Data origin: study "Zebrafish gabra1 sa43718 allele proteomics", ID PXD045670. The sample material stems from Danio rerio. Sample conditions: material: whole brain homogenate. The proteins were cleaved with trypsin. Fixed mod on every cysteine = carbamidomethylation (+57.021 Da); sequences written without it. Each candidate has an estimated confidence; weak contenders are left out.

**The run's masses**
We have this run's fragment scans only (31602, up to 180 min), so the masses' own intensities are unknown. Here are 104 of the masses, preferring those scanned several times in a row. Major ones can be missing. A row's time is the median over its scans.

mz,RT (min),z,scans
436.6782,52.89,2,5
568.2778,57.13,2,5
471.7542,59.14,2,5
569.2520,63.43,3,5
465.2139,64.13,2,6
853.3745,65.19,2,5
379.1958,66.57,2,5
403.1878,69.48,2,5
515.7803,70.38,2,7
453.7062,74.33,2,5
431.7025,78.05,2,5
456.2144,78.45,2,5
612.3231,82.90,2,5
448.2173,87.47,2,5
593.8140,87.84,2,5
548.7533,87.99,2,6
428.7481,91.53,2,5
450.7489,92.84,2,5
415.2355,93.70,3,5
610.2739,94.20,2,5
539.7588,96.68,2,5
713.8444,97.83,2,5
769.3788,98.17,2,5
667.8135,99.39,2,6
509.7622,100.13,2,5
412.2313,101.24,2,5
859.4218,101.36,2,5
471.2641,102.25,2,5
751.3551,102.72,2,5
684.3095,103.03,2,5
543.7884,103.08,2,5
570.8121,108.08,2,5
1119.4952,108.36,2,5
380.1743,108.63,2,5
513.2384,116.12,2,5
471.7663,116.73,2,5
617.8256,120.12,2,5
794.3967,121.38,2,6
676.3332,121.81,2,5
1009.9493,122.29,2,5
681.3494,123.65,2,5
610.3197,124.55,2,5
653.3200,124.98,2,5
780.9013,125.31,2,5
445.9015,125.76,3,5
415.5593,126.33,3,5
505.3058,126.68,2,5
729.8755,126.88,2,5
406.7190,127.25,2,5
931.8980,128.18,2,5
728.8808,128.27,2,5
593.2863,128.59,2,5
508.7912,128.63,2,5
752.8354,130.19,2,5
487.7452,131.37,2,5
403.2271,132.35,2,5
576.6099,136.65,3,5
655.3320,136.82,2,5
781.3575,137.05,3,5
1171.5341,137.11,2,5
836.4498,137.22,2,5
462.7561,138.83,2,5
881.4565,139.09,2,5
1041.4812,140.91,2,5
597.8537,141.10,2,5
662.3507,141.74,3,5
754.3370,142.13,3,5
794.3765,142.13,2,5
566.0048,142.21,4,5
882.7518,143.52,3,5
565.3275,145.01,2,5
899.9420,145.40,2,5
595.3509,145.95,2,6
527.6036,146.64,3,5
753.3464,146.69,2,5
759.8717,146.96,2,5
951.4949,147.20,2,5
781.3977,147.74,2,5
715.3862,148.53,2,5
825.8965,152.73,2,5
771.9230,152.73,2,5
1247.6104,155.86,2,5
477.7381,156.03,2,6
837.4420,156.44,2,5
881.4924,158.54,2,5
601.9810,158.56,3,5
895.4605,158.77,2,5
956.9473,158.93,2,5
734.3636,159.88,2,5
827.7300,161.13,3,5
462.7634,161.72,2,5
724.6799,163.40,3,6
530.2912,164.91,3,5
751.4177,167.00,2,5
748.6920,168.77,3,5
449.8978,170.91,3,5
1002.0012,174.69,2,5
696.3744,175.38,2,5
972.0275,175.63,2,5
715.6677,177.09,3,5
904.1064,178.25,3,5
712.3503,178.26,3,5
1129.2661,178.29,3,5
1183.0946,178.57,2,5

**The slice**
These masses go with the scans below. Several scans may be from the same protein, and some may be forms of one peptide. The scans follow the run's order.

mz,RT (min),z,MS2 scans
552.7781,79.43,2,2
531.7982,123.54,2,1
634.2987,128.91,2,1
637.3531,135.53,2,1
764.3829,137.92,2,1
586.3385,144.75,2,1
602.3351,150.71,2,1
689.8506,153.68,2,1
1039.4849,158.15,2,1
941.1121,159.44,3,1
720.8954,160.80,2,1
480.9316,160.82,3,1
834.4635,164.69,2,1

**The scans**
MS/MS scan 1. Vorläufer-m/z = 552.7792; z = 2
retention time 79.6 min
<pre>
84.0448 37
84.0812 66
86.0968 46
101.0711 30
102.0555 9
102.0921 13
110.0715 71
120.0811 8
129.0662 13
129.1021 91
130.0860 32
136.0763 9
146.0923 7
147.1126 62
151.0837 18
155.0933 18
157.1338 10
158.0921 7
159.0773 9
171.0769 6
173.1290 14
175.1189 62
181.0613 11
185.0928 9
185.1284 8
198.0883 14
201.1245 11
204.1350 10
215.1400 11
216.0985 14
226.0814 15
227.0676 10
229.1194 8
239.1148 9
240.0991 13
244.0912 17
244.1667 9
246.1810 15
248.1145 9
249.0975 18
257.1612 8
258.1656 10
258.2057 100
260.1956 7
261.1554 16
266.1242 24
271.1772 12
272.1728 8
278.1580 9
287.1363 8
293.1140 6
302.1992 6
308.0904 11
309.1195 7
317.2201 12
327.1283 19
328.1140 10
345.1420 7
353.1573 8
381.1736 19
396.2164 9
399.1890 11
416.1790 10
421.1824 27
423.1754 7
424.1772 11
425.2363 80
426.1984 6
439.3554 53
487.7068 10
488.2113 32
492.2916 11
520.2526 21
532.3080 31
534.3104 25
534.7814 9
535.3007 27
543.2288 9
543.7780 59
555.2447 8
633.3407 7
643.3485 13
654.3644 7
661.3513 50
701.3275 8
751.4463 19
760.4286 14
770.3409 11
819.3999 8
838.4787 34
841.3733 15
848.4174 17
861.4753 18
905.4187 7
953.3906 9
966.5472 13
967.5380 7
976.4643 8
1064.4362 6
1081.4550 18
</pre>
Best match: QDTVESQAVK, probability 99%
Peak assignments:
84.0448 → immonium E-H2O
84.0812 → immonium K-NH3
101.0711 → a1
102.0555 → immonium E
129.1021 → y1-H2O
130.0860 → y1-NH3
147.1126 → y1
216.0985 → a2
226.0814 → b2-H2O
227.0676 → b2-NH3
244.0912 → b2
246.1810 → y2
287.1363 → int SQA
317.2201 → y3
327.1283 → b3-H2O
328.1140 → b3-NH3
345.1420 → b3
416.1790 → int ESQA
426.1984 → b4-H2O
532.3080 → y5
543.7780 → precursor-H2O++
555.2447 → b5-H2O
643.3485 → y6-H2O
661.3513 → y6
760.4286 → y7
770.3409 → b7-H2O
841.3733 → b8-H2O
861.4753 → y8

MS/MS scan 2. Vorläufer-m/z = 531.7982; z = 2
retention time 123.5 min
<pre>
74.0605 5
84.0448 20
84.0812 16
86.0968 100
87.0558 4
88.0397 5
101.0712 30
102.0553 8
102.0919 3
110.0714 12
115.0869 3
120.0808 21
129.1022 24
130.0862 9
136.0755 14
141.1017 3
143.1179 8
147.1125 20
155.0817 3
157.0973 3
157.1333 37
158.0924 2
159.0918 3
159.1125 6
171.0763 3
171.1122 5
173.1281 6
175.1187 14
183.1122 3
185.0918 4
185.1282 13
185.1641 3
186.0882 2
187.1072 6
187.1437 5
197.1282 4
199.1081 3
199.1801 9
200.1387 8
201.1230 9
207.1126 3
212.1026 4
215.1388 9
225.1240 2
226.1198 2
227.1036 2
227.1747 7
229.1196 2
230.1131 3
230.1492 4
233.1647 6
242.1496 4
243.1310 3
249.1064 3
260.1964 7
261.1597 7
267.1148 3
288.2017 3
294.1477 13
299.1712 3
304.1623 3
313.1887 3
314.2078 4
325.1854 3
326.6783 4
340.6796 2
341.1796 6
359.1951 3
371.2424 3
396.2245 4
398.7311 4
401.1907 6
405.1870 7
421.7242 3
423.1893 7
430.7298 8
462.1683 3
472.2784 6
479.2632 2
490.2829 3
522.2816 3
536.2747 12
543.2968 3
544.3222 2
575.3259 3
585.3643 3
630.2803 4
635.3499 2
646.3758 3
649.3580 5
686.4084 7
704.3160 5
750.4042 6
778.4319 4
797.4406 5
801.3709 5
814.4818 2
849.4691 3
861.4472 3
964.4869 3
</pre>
Best match: ALQTIIEM[Oxidation]K, probability 99%
Peak assignments:
74.0605 → immonium T
84.0448 → immonium E-H2O
84.0812 → immonium K-NH3
86.0968 → immonium L/I
101.0712 → immonium Q
102.0553 → immonium E
129.1022 → y1-H2O
130.0862 → y1-NH3
147.1125 → y1
157.1333 → a2
185.1282 → b2
230.1492 → y2-CH4SO
294.1477 → y2
313.1887 → b3
325.1854 → y5++
359.1951 → y3-CH4SO
396.2245 → b4-H2O
423.1893 → y3
430.7298 → y7-H2O++
472.2784 → y4-CH4SO
536.2747 → y4
585.3643 → y5-CH4SO
649.3580 → y5
686.4084 → y6-CH4SO
750.4042 → y6

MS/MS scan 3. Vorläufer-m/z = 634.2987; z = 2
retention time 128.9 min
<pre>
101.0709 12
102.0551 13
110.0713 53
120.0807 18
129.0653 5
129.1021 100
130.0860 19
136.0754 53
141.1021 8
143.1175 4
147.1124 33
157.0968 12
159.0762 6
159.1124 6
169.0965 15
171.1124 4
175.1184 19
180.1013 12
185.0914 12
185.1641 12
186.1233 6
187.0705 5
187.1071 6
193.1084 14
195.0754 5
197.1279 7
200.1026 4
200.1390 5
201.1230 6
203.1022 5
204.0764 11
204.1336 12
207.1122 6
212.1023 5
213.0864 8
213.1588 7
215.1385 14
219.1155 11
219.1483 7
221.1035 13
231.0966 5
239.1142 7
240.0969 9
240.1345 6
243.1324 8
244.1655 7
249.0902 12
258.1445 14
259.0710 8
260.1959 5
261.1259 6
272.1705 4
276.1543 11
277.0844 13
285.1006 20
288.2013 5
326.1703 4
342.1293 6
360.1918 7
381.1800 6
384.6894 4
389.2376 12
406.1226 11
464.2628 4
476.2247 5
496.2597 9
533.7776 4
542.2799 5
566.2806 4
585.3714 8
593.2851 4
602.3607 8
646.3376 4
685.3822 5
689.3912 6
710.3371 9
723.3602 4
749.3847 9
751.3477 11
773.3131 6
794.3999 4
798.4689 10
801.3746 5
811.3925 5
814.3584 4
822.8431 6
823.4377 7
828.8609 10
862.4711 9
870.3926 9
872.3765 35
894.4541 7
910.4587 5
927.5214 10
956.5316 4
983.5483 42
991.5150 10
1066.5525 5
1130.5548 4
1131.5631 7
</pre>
Best match: M[Oxidation]EELM[Oxidation]NVLEK, probability 99%
Peak assignments:
102.0551 → immonium E
129.1021 → y1-H2O
130.0860 → y1-NH3
147.1124 → y1
213.0864 → b2-CH4SO
249.0902 → a2
258.1445 → y2-H2O
259.0710 → b2-H2O
276.1543 → y2
277.0844 → b2
342.1293 → b3-CH4SO
389.2376 → y3
406.1226 → b3
464.2628 → y8-CH4SO++
496.2597 → y8++
685.3822 → y6-CH4SO
749.3847 → y6
798.4689 → y7-CH4SO
862.4711 → y7
991.5150 → y8

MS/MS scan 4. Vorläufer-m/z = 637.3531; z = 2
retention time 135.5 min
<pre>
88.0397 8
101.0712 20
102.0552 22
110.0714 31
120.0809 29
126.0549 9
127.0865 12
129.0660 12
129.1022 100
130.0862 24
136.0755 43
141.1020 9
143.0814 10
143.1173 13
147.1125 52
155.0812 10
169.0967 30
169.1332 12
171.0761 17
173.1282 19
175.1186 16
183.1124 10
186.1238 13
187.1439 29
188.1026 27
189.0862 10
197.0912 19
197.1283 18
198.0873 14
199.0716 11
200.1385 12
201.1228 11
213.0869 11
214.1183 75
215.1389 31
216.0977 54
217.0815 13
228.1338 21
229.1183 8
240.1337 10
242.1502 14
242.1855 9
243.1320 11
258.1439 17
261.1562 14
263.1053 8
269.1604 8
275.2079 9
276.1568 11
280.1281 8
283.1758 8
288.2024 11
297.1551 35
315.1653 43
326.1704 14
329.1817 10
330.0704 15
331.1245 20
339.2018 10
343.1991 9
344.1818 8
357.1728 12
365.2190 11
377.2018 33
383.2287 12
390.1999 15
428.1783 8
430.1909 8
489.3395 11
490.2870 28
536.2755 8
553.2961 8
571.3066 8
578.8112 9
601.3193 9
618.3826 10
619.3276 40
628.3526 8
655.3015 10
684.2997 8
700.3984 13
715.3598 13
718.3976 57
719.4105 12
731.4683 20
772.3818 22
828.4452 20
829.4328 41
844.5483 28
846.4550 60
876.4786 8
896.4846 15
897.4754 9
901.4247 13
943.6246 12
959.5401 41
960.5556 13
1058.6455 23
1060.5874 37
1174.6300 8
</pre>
Best match: VNTLQVELTEK, probability 99%
Peak assignments:
101.0712 → immonium Q
102.0552 → immonium E
129.1022 → y1-H2O
130.0862 → y1-NH3
147.1125 → y1
186.1238 → a2
197.0912 → b2-NH3
214.1183 → b2
258.1439 → y2-H2O
276.1568 → y2
297.1551 → b3-H2O
315.1653 → b3
326.1704 → int ELT-H2O
329.1817 → int NTL
343.1991 → int TLQ
344.1818 → int ELT
377.2018 → y3
490.2870 → y4
578.8112 → y10-H2O++
601.3193 → y5-H2O
619.3276 → y5
628.3526 → precursor-H2O++
718.3976 → y6
828.4452 → y7-H2O
829.4328 → y7-NH3
846.4550 → y7
959.5401 → y8
1060.5874 → y9
1174.6300 → y10
Probably co-isolated: NTDVLLETLKK, charge 2, m/z 637.38; its peaks: b2 216.0977, y2 275.2079, b3 331.1245, b4 430.1909, y4 489.3395, y5 618.3826, y6 731.4683, y7 844.5483, y9 1058.6455

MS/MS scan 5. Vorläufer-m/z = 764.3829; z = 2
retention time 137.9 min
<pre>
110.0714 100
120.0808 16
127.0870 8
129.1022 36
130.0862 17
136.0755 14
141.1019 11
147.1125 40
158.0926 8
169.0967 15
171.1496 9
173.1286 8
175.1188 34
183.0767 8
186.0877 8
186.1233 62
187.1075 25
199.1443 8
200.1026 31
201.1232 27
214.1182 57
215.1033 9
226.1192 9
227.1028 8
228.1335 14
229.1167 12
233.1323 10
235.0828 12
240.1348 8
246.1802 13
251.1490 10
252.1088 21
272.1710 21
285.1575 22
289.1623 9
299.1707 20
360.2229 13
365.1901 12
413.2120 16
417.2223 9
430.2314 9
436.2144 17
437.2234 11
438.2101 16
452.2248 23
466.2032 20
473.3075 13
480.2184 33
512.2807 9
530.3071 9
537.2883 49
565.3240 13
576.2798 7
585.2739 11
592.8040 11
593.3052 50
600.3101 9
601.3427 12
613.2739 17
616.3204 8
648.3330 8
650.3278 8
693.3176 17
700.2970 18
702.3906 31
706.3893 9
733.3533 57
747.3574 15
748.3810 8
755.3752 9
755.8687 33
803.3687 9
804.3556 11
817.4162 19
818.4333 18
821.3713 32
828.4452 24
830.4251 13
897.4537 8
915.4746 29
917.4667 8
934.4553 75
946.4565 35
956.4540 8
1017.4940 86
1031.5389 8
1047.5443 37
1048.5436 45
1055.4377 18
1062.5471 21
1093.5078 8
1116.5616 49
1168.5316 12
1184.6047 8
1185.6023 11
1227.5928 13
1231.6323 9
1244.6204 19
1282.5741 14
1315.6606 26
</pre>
Best match: DLNHLLQQESSSR via the M+1 peak, probability 99%
Peak assignments:
110.0714 → immonium H
158.0926 → y1-NH3
175.1188 → y1
201.1232 → a2
229.1167 → b2
365.1901 → int LNH
436.2144 → y4
452.2248 → a4
480.2184 → b4
576.2798 → b5-NH3
592.8040 → y10++
593.3052 → b5
693.3176 → y6
706.3893 → b6
755.3752 → precursor-NH3++
803.3687 → y7-H2O
804.3556 → y7-NH3
817.4162 → b7-NH3
821.3713 → y7
934.4553 → y8
1047.5443 → y9
1048.5436 → y9 iso1
1184.6047 → y10
1185.6023 → y10 iso1

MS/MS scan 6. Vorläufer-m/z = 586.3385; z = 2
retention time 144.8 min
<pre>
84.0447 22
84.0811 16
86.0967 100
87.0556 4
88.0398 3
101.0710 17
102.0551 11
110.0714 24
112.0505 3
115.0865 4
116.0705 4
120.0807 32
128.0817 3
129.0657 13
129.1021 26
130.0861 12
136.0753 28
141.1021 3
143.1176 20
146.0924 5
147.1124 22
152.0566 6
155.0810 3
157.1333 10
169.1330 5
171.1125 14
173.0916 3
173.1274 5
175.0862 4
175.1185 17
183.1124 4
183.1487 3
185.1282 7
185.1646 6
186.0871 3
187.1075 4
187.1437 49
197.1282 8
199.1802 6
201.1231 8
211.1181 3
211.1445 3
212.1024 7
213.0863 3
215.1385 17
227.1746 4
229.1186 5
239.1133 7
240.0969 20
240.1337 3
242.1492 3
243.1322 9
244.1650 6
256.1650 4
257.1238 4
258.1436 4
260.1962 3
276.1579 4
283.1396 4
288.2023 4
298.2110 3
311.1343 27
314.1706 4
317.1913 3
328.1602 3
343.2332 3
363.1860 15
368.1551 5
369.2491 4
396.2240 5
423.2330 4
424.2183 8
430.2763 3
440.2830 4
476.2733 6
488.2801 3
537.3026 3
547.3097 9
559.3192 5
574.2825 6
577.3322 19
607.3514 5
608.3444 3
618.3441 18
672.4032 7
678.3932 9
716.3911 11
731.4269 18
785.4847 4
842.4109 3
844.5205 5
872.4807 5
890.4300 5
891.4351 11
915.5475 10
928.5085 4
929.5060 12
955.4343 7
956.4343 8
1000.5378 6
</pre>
Best match: QQALLAAISEK, probability 99%
Peak assignments:
84.0447 → immonium E-H2O
84.0811 → immonium K-NH3
86.0967 → immonium L/I
101.0710 → a1
102.0551 → immonium E
129.1021 → y1-H2O
130.0861 → y1-NH3
147.1124 → y1
239.1133 → b2-H2O
240.0969 → b2-NH3
256.1650 → int LAA
257.1238 → b2
258.1436 → y2-H2O
276.1579 → y2
298.2110 → int ALL
311.1343 → b3-NH3
328.1602 → b3
363.1860 → y3
369.2491 → int ALLA
423.2330 → b4-H2O
424.2183 → b4-NH3
476.2733 → y4
537.3026 → b5-NH3
547.3097 → y5
577.3322 → precursor-H2O++
607.3514 → b6-H2O
608.3444 → b6-NH3
618.3441 → y6
678.3932 → b7-H2O
731.4269 → y7
844.5205 → y8
915.5475 → y9
Probably co-isolated: EQQLLEIAAR, charge 2, m/z 585.83; its peaks: y1 175.1185, y3 317.1913, y4 430.2763, y5 559.3192, y6 672.4032, y7 785.4847

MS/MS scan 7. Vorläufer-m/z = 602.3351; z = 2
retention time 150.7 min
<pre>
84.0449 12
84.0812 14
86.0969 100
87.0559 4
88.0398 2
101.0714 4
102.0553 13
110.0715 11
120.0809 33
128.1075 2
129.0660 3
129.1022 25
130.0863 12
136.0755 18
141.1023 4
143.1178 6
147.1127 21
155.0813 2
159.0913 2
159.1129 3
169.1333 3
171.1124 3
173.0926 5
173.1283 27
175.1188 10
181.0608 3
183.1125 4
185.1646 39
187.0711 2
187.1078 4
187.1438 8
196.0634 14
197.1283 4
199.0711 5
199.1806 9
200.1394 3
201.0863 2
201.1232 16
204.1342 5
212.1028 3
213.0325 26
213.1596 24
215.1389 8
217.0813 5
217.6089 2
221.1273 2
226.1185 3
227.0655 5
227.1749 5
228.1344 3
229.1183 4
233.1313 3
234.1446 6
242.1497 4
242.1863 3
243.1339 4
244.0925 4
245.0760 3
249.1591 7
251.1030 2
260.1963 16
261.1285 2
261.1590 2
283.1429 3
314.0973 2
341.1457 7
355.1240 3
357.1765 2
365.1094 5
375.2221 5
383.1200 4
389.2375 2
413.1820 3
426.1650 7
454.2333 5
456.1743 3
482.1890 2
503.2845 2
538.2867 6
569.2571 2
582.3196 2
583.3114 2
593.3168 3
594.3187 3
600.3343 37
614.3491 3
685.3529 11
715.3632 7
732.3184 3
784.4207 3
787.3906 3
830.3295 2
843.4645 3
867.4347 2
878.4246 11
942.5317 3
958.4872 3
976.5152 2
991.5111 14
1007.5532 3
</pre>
Best match: LVIYDPNELK, probability 99%
Peak assignments:
84.0449 → immonium E-H2O
84.0812 → immonium K-NH3
86.0969 → immonium L/I
87.0559 → immonium N
88.0398 → immonium D
102.0553 → immonium E
129.1022 → y1-H2O
130.0863 → y1-NH3
136.0755 → immonium Y
147.1127 → y1
185.1646 → a2
213.1596 → b2
242.1863 → y2-H2O
260.1963 → y2
341.1457 → int PNE
357.1765 → int NEL
389.2375 → y3
456.1743 → int DPNE
503.2845 → y4
582.3196 → y5-H2O
583.3114 → y5-NH3
600.3343 → y5
715.3632 → y6
878.4246 → y7
991.5111 → y8

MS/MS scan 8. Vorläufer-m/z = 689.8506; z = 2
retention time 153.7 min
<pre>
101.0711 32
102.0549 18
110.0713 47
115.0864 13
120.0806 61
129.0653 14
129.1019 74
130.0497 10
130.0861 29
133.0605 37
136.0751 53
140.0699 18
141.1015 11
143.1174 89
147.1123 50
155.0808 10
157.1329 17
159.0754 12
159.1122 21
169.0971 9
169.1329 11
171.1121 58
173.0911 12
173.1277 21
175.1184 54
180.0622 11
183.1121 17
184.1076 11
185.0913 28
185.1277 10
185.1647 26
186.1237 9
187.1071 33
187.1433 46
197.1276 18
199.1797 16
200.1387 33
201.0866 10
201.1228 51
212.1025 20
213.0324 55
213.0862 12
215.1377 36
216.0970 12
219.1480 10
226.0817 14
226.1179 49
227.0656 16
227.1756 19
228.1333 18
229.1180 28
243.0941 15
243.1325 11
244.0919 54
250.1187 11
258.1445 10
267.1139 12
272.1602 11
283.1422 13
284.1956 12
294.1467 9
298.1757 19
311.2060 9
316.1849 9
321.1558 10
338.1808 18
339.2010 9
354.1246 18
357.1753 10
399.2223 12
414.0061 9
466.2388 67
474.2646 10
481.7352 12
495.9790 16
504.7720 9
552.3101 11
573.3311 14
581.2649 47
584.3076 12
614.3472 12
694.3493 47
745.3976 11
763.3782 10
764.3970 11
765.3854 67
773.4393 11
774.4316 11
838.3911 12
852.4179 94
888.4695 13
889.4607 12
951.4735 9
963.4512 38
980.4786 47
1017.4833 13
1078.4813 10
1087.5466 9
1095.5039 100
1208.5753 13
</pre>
Best match: GLIDQSAIDQYR, probability 50% or GLIDQSALDQYR, probability 50%
The I/L forms fit the peaks equally well.
Peak assignments for the first candidate:
101.0711 → immonium Q
136.0751 → immonium Y
143.1174 → a2
171.1121 → b2
175.1184 → y1
272.1602 → int SAI
284.1956 → b3
321.1558 → y2-NH3
338.1808 → y2
357.1753 → int IDQ
399.2223 → b4
466.2388 → y3
481.7352 → y8-H2O++
581.2649 → y4
694.3493 → y5
765.3854 → y6
852.4179 → y7
963.4512 → y8-NH3
980.4786 → y8
1078.4813 → y9-NH3
1095.5039 → y9
1208.5753 → y10

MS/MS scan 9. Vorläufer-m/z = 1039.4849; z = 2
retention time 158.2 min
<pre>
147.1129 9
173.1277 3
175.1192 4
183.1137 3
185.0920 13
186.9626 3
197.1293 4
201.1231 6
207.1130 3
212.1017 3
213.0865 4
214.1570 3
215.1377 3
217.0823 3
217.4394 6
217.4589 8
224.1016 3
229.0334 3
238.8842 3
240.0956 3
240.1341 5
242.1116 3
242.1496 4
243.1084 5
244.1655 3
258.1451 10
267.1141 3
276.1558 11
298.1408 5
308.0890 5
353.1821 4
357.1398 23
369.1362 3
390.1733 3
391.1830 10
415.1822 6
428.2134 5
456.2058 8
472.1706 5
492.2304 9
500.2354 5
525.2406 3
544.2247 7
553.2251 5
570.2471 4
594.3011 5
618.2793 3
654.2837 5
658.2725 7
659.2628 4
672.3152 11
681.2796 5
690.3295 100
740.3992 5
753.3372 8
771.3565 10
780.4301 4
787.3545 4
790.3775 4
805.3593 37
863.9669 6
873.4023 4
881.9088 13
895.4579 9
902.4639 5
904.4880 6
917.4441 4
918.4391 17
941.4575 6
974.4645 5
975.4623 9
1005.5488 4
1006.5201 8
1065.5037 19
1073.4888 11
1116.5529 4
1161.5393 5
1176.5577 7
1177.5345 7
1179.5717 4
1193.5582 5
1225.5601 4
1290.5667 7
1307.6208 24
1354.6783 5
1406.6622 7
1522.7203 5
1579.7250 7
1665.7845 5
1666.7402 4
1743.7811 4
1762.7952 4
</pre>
Best match: ISDPSGDVNQFIDPTTDEK, probability 99%
Peak assignments:
147.1129 → y1
173.1277 → a2
183.1137 → b2-H2O
185.0920 → int PS
201.1231 → b2
213.0865 → int DP
217.0823 → int TD
224.1016 → int PSG-H2O
242.1116 → int PSG
243.1084 → int NQ
258.1451 → y2-H2O
276.1558 → y2
298.1408 → b3-H2O
357.1398 → int DPSG
391.1830 → y3
415.1822 → int DPTT
456.2058 → int PSGDV
492.2304 → y4
500.2354 → b5
544.2247 → int PTTDE
672.3152 → y6-H2O
690.3295 → y6
753.3372 → b8-H2O
771.3565 → b8
787.3545 → y7-H2O
805.3593 → y7
873.4023 → y16-NH3++
881.9088 → y16++
918.4391 → y8
1065.5037 → y9
1176.5577 → y10-NH3
1193.5582 → y10
1307.6208 → y11
1406.6622 → y12
1762.7952 → y16

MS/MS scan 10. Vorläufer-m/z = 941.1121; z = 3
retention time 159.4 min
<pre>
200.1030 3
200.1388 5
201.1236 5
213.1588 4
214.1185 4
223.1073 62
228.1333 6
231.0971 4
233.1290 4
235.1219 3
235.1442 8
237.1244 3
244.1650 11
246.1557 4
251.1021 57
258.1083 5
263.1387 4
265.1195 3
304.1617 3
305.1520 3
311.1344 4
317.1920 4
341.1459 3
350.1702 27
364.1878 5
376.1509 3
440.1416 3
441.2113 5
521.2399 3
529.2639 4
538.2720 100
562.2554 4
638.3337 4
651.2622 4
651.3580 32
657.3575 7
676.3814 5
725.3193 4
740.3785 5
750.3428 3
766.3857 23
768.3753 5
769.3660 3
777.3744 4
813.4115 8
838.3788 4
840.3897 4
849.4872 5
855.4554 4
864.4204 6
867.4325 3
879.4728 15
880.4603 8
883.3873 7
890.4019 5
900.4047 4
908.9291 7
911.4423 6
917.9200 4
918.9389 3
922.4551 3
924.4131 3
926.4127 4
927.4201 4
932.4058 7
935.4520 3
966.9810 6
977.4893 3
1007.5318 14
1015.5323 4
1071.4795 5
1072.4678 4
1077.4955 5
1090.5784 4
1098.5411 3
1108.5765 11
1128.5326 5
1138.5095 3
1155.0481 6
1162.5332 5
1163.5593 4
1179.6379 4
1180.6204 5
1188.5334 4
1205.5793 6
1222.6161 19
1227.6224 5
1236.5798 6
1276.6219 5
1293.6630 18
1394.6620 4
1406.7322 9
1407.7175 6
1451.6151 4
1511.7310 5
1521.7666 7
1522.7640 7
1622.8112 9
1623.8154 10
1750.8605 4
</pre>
Best match: SYVYTEEQAQTDLANTQIDIPHER, probability 99%
Peak assignments:
200.1030 → int QA
223.1073 → a2
231.0971 → int TE
235.1442 → int YV-CO
237.1244 → int YT-CO
251.1021 → b2
258.1083 → int EQ
263.1387 → int YV
265.1195 → int YT
304.1617 → y2
350.1702 → b3
364.1878 → int VYT
521.2399 → y4-NH3
538.2720 → y4
638.3337 → y11-H2O++
651.3580 → y5
725.3193 → b6-H2O
766.3857 → y6
867.4325 → y15-NH3++
879.4728 → y7
911.4423 → y16++
935.4520 → precursor-NH3+++
966.9810 → y17-NH3++
1007.5318 → y8
1071.4795 → b9
1090.5784 → y9-H2O
1108.5765 → y9
1155.0481 → y20++
1205.5793 → y10-NH3
1222.6161 → y10
1236.5798 → y21++
1276.6219 → y11-NH3
1293.6630 → y11
1406.7322 → y12
1521.7666 → y13
1522.7640 → y13 iso1
1622.8112 → y14
1623.8154 → y14 iso1
1750.8605 → y15

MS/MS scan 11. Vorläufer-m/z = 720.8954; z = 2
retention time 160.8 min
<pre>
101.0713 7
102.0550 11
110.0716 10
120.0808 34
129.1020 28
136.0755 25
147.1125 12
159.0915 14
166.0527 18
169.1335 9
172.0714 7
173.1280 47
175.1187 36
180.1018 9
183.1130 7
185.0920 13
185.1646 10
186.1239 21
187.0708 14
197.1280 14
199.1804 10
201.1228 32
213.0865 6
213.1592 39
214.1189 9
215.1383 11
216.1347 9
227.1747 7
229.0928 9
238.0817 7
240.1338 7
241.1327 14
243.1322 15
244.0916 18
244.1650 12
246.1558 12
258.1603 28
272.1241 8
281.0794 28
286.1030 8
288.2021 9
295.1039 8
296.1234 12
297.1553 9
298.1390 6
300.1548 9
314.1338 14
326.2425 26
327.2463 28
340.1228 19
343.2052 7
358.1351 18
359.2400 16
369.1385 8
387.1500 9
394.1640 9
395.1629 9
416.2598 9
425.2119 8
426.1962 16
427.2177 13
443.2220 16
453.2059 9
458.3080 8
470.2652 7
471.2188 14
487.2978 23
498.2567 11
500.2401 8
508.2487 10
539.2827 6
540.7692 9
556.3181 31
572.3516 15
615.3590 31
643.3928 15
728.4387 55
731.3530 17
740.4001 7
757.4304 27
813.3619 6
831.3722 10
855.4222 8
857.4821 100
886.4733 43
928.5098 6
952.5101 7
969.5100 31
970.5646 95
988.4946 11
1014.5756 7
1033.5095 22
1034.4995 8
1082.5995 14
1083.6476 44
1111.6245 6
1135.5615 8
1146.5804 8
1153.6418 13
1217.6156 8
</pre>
Best match: GGGGELLELQAQLR, probability 99%
Peak assignments:
101.0713 → immonium Q
102.0550 → immonium E
172.0714 → b3
175.1187 → y1
229.0928 → b4
244.0916 → int GGE
288.2021 → y2
300.1548 → int GEL
340.1228 → b5-H2O
358.1351 → b5
416.2598 → y3
443.2220 → a6
453.2059 → b6-H2O
471.2188 → b6
487.2978 → y4
615.3590 → y5
728.4387 → y6
857.4821 → y7
970.5646 → y8
1083.6476 → y9
1135.5615 → b12-H2O

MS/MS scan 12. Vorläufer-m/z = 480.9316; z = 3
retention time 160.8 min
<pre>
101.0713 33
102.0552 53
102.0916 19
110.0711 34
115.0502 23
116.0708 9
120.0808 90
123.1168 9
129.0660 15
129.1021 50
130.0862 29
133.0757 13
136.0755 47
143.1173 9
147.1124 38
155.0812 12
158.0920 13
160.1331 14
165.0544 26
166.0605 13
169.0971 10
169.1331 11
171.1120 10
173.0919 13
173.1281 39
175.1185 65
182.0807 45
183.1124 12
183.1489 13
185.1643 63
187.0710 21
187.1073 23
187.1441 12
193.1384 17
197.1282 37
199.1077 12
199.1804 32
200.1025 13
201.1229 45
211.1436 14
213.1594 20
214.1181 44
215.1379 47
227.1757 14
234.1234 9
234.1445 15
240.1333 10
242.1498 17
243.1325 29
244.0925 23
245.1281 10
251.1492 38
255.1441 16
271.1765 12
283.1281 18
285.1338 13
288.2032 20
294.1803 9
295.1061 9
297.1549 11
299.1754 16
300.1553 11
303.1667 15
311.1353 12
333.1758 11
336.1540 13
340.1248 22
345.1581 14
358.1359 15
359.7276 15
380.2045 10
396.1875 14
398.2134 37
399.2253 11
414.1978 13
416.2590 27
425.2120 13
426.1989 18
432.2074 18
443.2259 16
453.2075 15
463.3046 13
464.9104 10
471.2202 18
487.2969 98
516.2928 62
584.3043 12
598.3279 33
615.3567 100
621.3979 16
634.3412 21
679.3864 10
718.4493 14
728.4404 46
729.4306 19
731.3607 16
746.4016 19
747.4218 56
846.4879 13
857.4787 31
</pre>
Same neutral mass as scan 11, in a different charge state and at about the same time. The peaks in common include scan 11's b6, y1, y2, y3, y4, y5, y6 and y7.
Best match: GGGGELLELQAQLR, probability 99%
Peak assignments:
101.0713 → immonium Q
102.0552 → immonium E
115.0502 → b2
158.0920 → y1-NH3
175.1185 → y1
244.0925 → int GGE
271.1765 → y2-NH3
288.2032 → y2
300.1553 → int GEL
340.1248 → b5-H2O
358.1359 → b5
416.2590 → y3
443.2259 → a6
453.2075 → b6-H2O
471.2202 → b6
487.2969 → y4
584.3043 → b7
598.3279 → y5-NH3
615.3567 → y5
728.4404 → y6
857.4787 → y7

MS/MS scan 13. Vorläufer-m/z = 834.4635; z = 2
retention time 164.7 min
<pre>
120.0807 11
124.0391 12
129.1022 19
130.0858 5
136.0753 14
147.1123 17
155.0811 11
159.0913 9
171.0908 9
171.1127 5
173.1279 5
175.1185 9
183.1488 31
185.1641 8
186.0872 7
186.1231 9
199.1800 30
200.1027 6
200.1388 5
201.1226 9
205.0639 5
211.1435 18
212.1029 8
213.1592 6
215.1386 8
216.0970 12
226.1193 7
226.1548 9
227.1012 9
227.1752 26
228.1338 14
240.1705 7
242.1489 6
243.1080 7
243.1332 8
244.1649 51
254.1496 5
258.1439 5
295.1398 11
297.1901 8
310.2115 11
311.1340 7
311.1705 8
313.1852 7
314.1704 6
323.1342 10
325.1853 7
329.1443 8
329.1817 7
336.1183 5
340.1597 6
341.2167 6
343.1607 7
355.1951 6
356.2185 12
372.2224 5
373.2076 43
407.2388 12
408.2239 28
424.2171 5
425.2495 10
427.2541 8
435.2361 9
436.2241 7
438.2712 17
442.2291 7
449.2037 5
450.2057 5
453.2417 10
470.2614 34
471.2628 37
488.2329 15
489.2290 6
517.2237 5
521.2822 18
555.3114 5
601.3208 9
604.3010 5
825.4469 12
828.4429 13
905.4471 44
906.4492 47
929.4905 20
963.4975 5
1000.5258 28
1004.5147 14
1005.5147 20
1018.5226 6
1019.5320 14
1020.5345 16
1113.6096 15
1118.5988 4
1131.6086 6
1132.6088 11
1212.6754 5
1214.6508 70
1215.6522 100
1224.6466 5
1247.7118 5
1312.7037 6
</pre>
Best match: LLEAQLATGGIIDPEK, probability 99%
Peak assignments:
129.1022 → y1-H2O
130.0858 → y1-NH3
147.1123 → y1
199.1800 → a2
216.0970 → int TGG
227.1752 → b2
228.1338 → int GGI
258.1439 → y2-H2O
311.1340 → int EAQ-H2O
313.1852 → int AQL
314.1704 → int LEA
329.1443 → int EAQ
329.1817 → int TGGI
341.2167 → int GGII
355.1951 → y3-H2O
356.2185 → b3
373.2076 → y3
427.2541 → b4
442.2291 → int LEAQ
488.2329 → y4
555.3114 → b5
601.3208 → y5
828.4429 → y8
929.4905 → y9
1000.5258 → y10
1113.6096 → y11
1224.6466 → y12-NH3
1312.7037 → y13
Probably co-isolated: QGGPIPIVPTADFQAR, charge 2, m/z 833.95; its peaks: y1 175.1185, b2 186.0872, b3 243.1080, b4 340.1597, b5 453.2417, y4 521.2822, y8 905.4471, y9 1004.5147, y11 1214.6508

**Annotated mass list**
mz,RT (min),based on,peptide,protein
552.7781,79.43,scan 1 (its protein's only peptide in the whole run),QDTVESQAVK,gpkow (rests on one peptide)
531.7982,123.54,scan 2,ALQTIIEM[Oxidation]K,erc2
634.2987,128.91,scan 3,M[Oxidation]EELM[Oxidation]NVLEK,erc2
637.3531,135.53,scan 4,VNTLQVELTEK,erc2
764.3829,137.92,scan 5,DLNHLLQQESSSR via the M+1 peak,erc2
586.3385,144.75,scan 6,QQALLAAISEK,erc2
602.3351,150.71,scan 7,LVIYDPNELK,cadm2a
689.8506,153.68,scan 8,GLIDQSAIDQYR (I or L uncertain),pleca
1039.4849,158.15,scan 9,ISDPSGDVNQFIDPTTDEK,pleca
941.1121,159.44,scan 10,SYVYTEEQAQTDLANTQIDIPHER,pleca
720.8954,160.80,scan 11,GGGGELLELQAQLR,erc2
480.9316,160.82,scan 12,GGGGELLELQAQLR,erc2
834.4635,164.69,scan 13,LLEAQLATGGIIDPEK,pleca

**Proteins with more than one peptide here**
- Scans 2, 3, 4, 5, 6, 11 and 12: 6 peptides of ERC protein 2 isoform X1 (erc2, A0AB32U3W7). These scans cover residues 141-154, 245-257, 390-398, 644-654, 864-873 and 918-928 of its 1168 residues.
- Scans 8, 9, 10 and 13: 4 peptides of Plectin (pleca, A0A8M9P1W1). These scans cover residues 3341-3356, 3759-3782, 4039-4057 and 4414-4425 of its 4778 residues.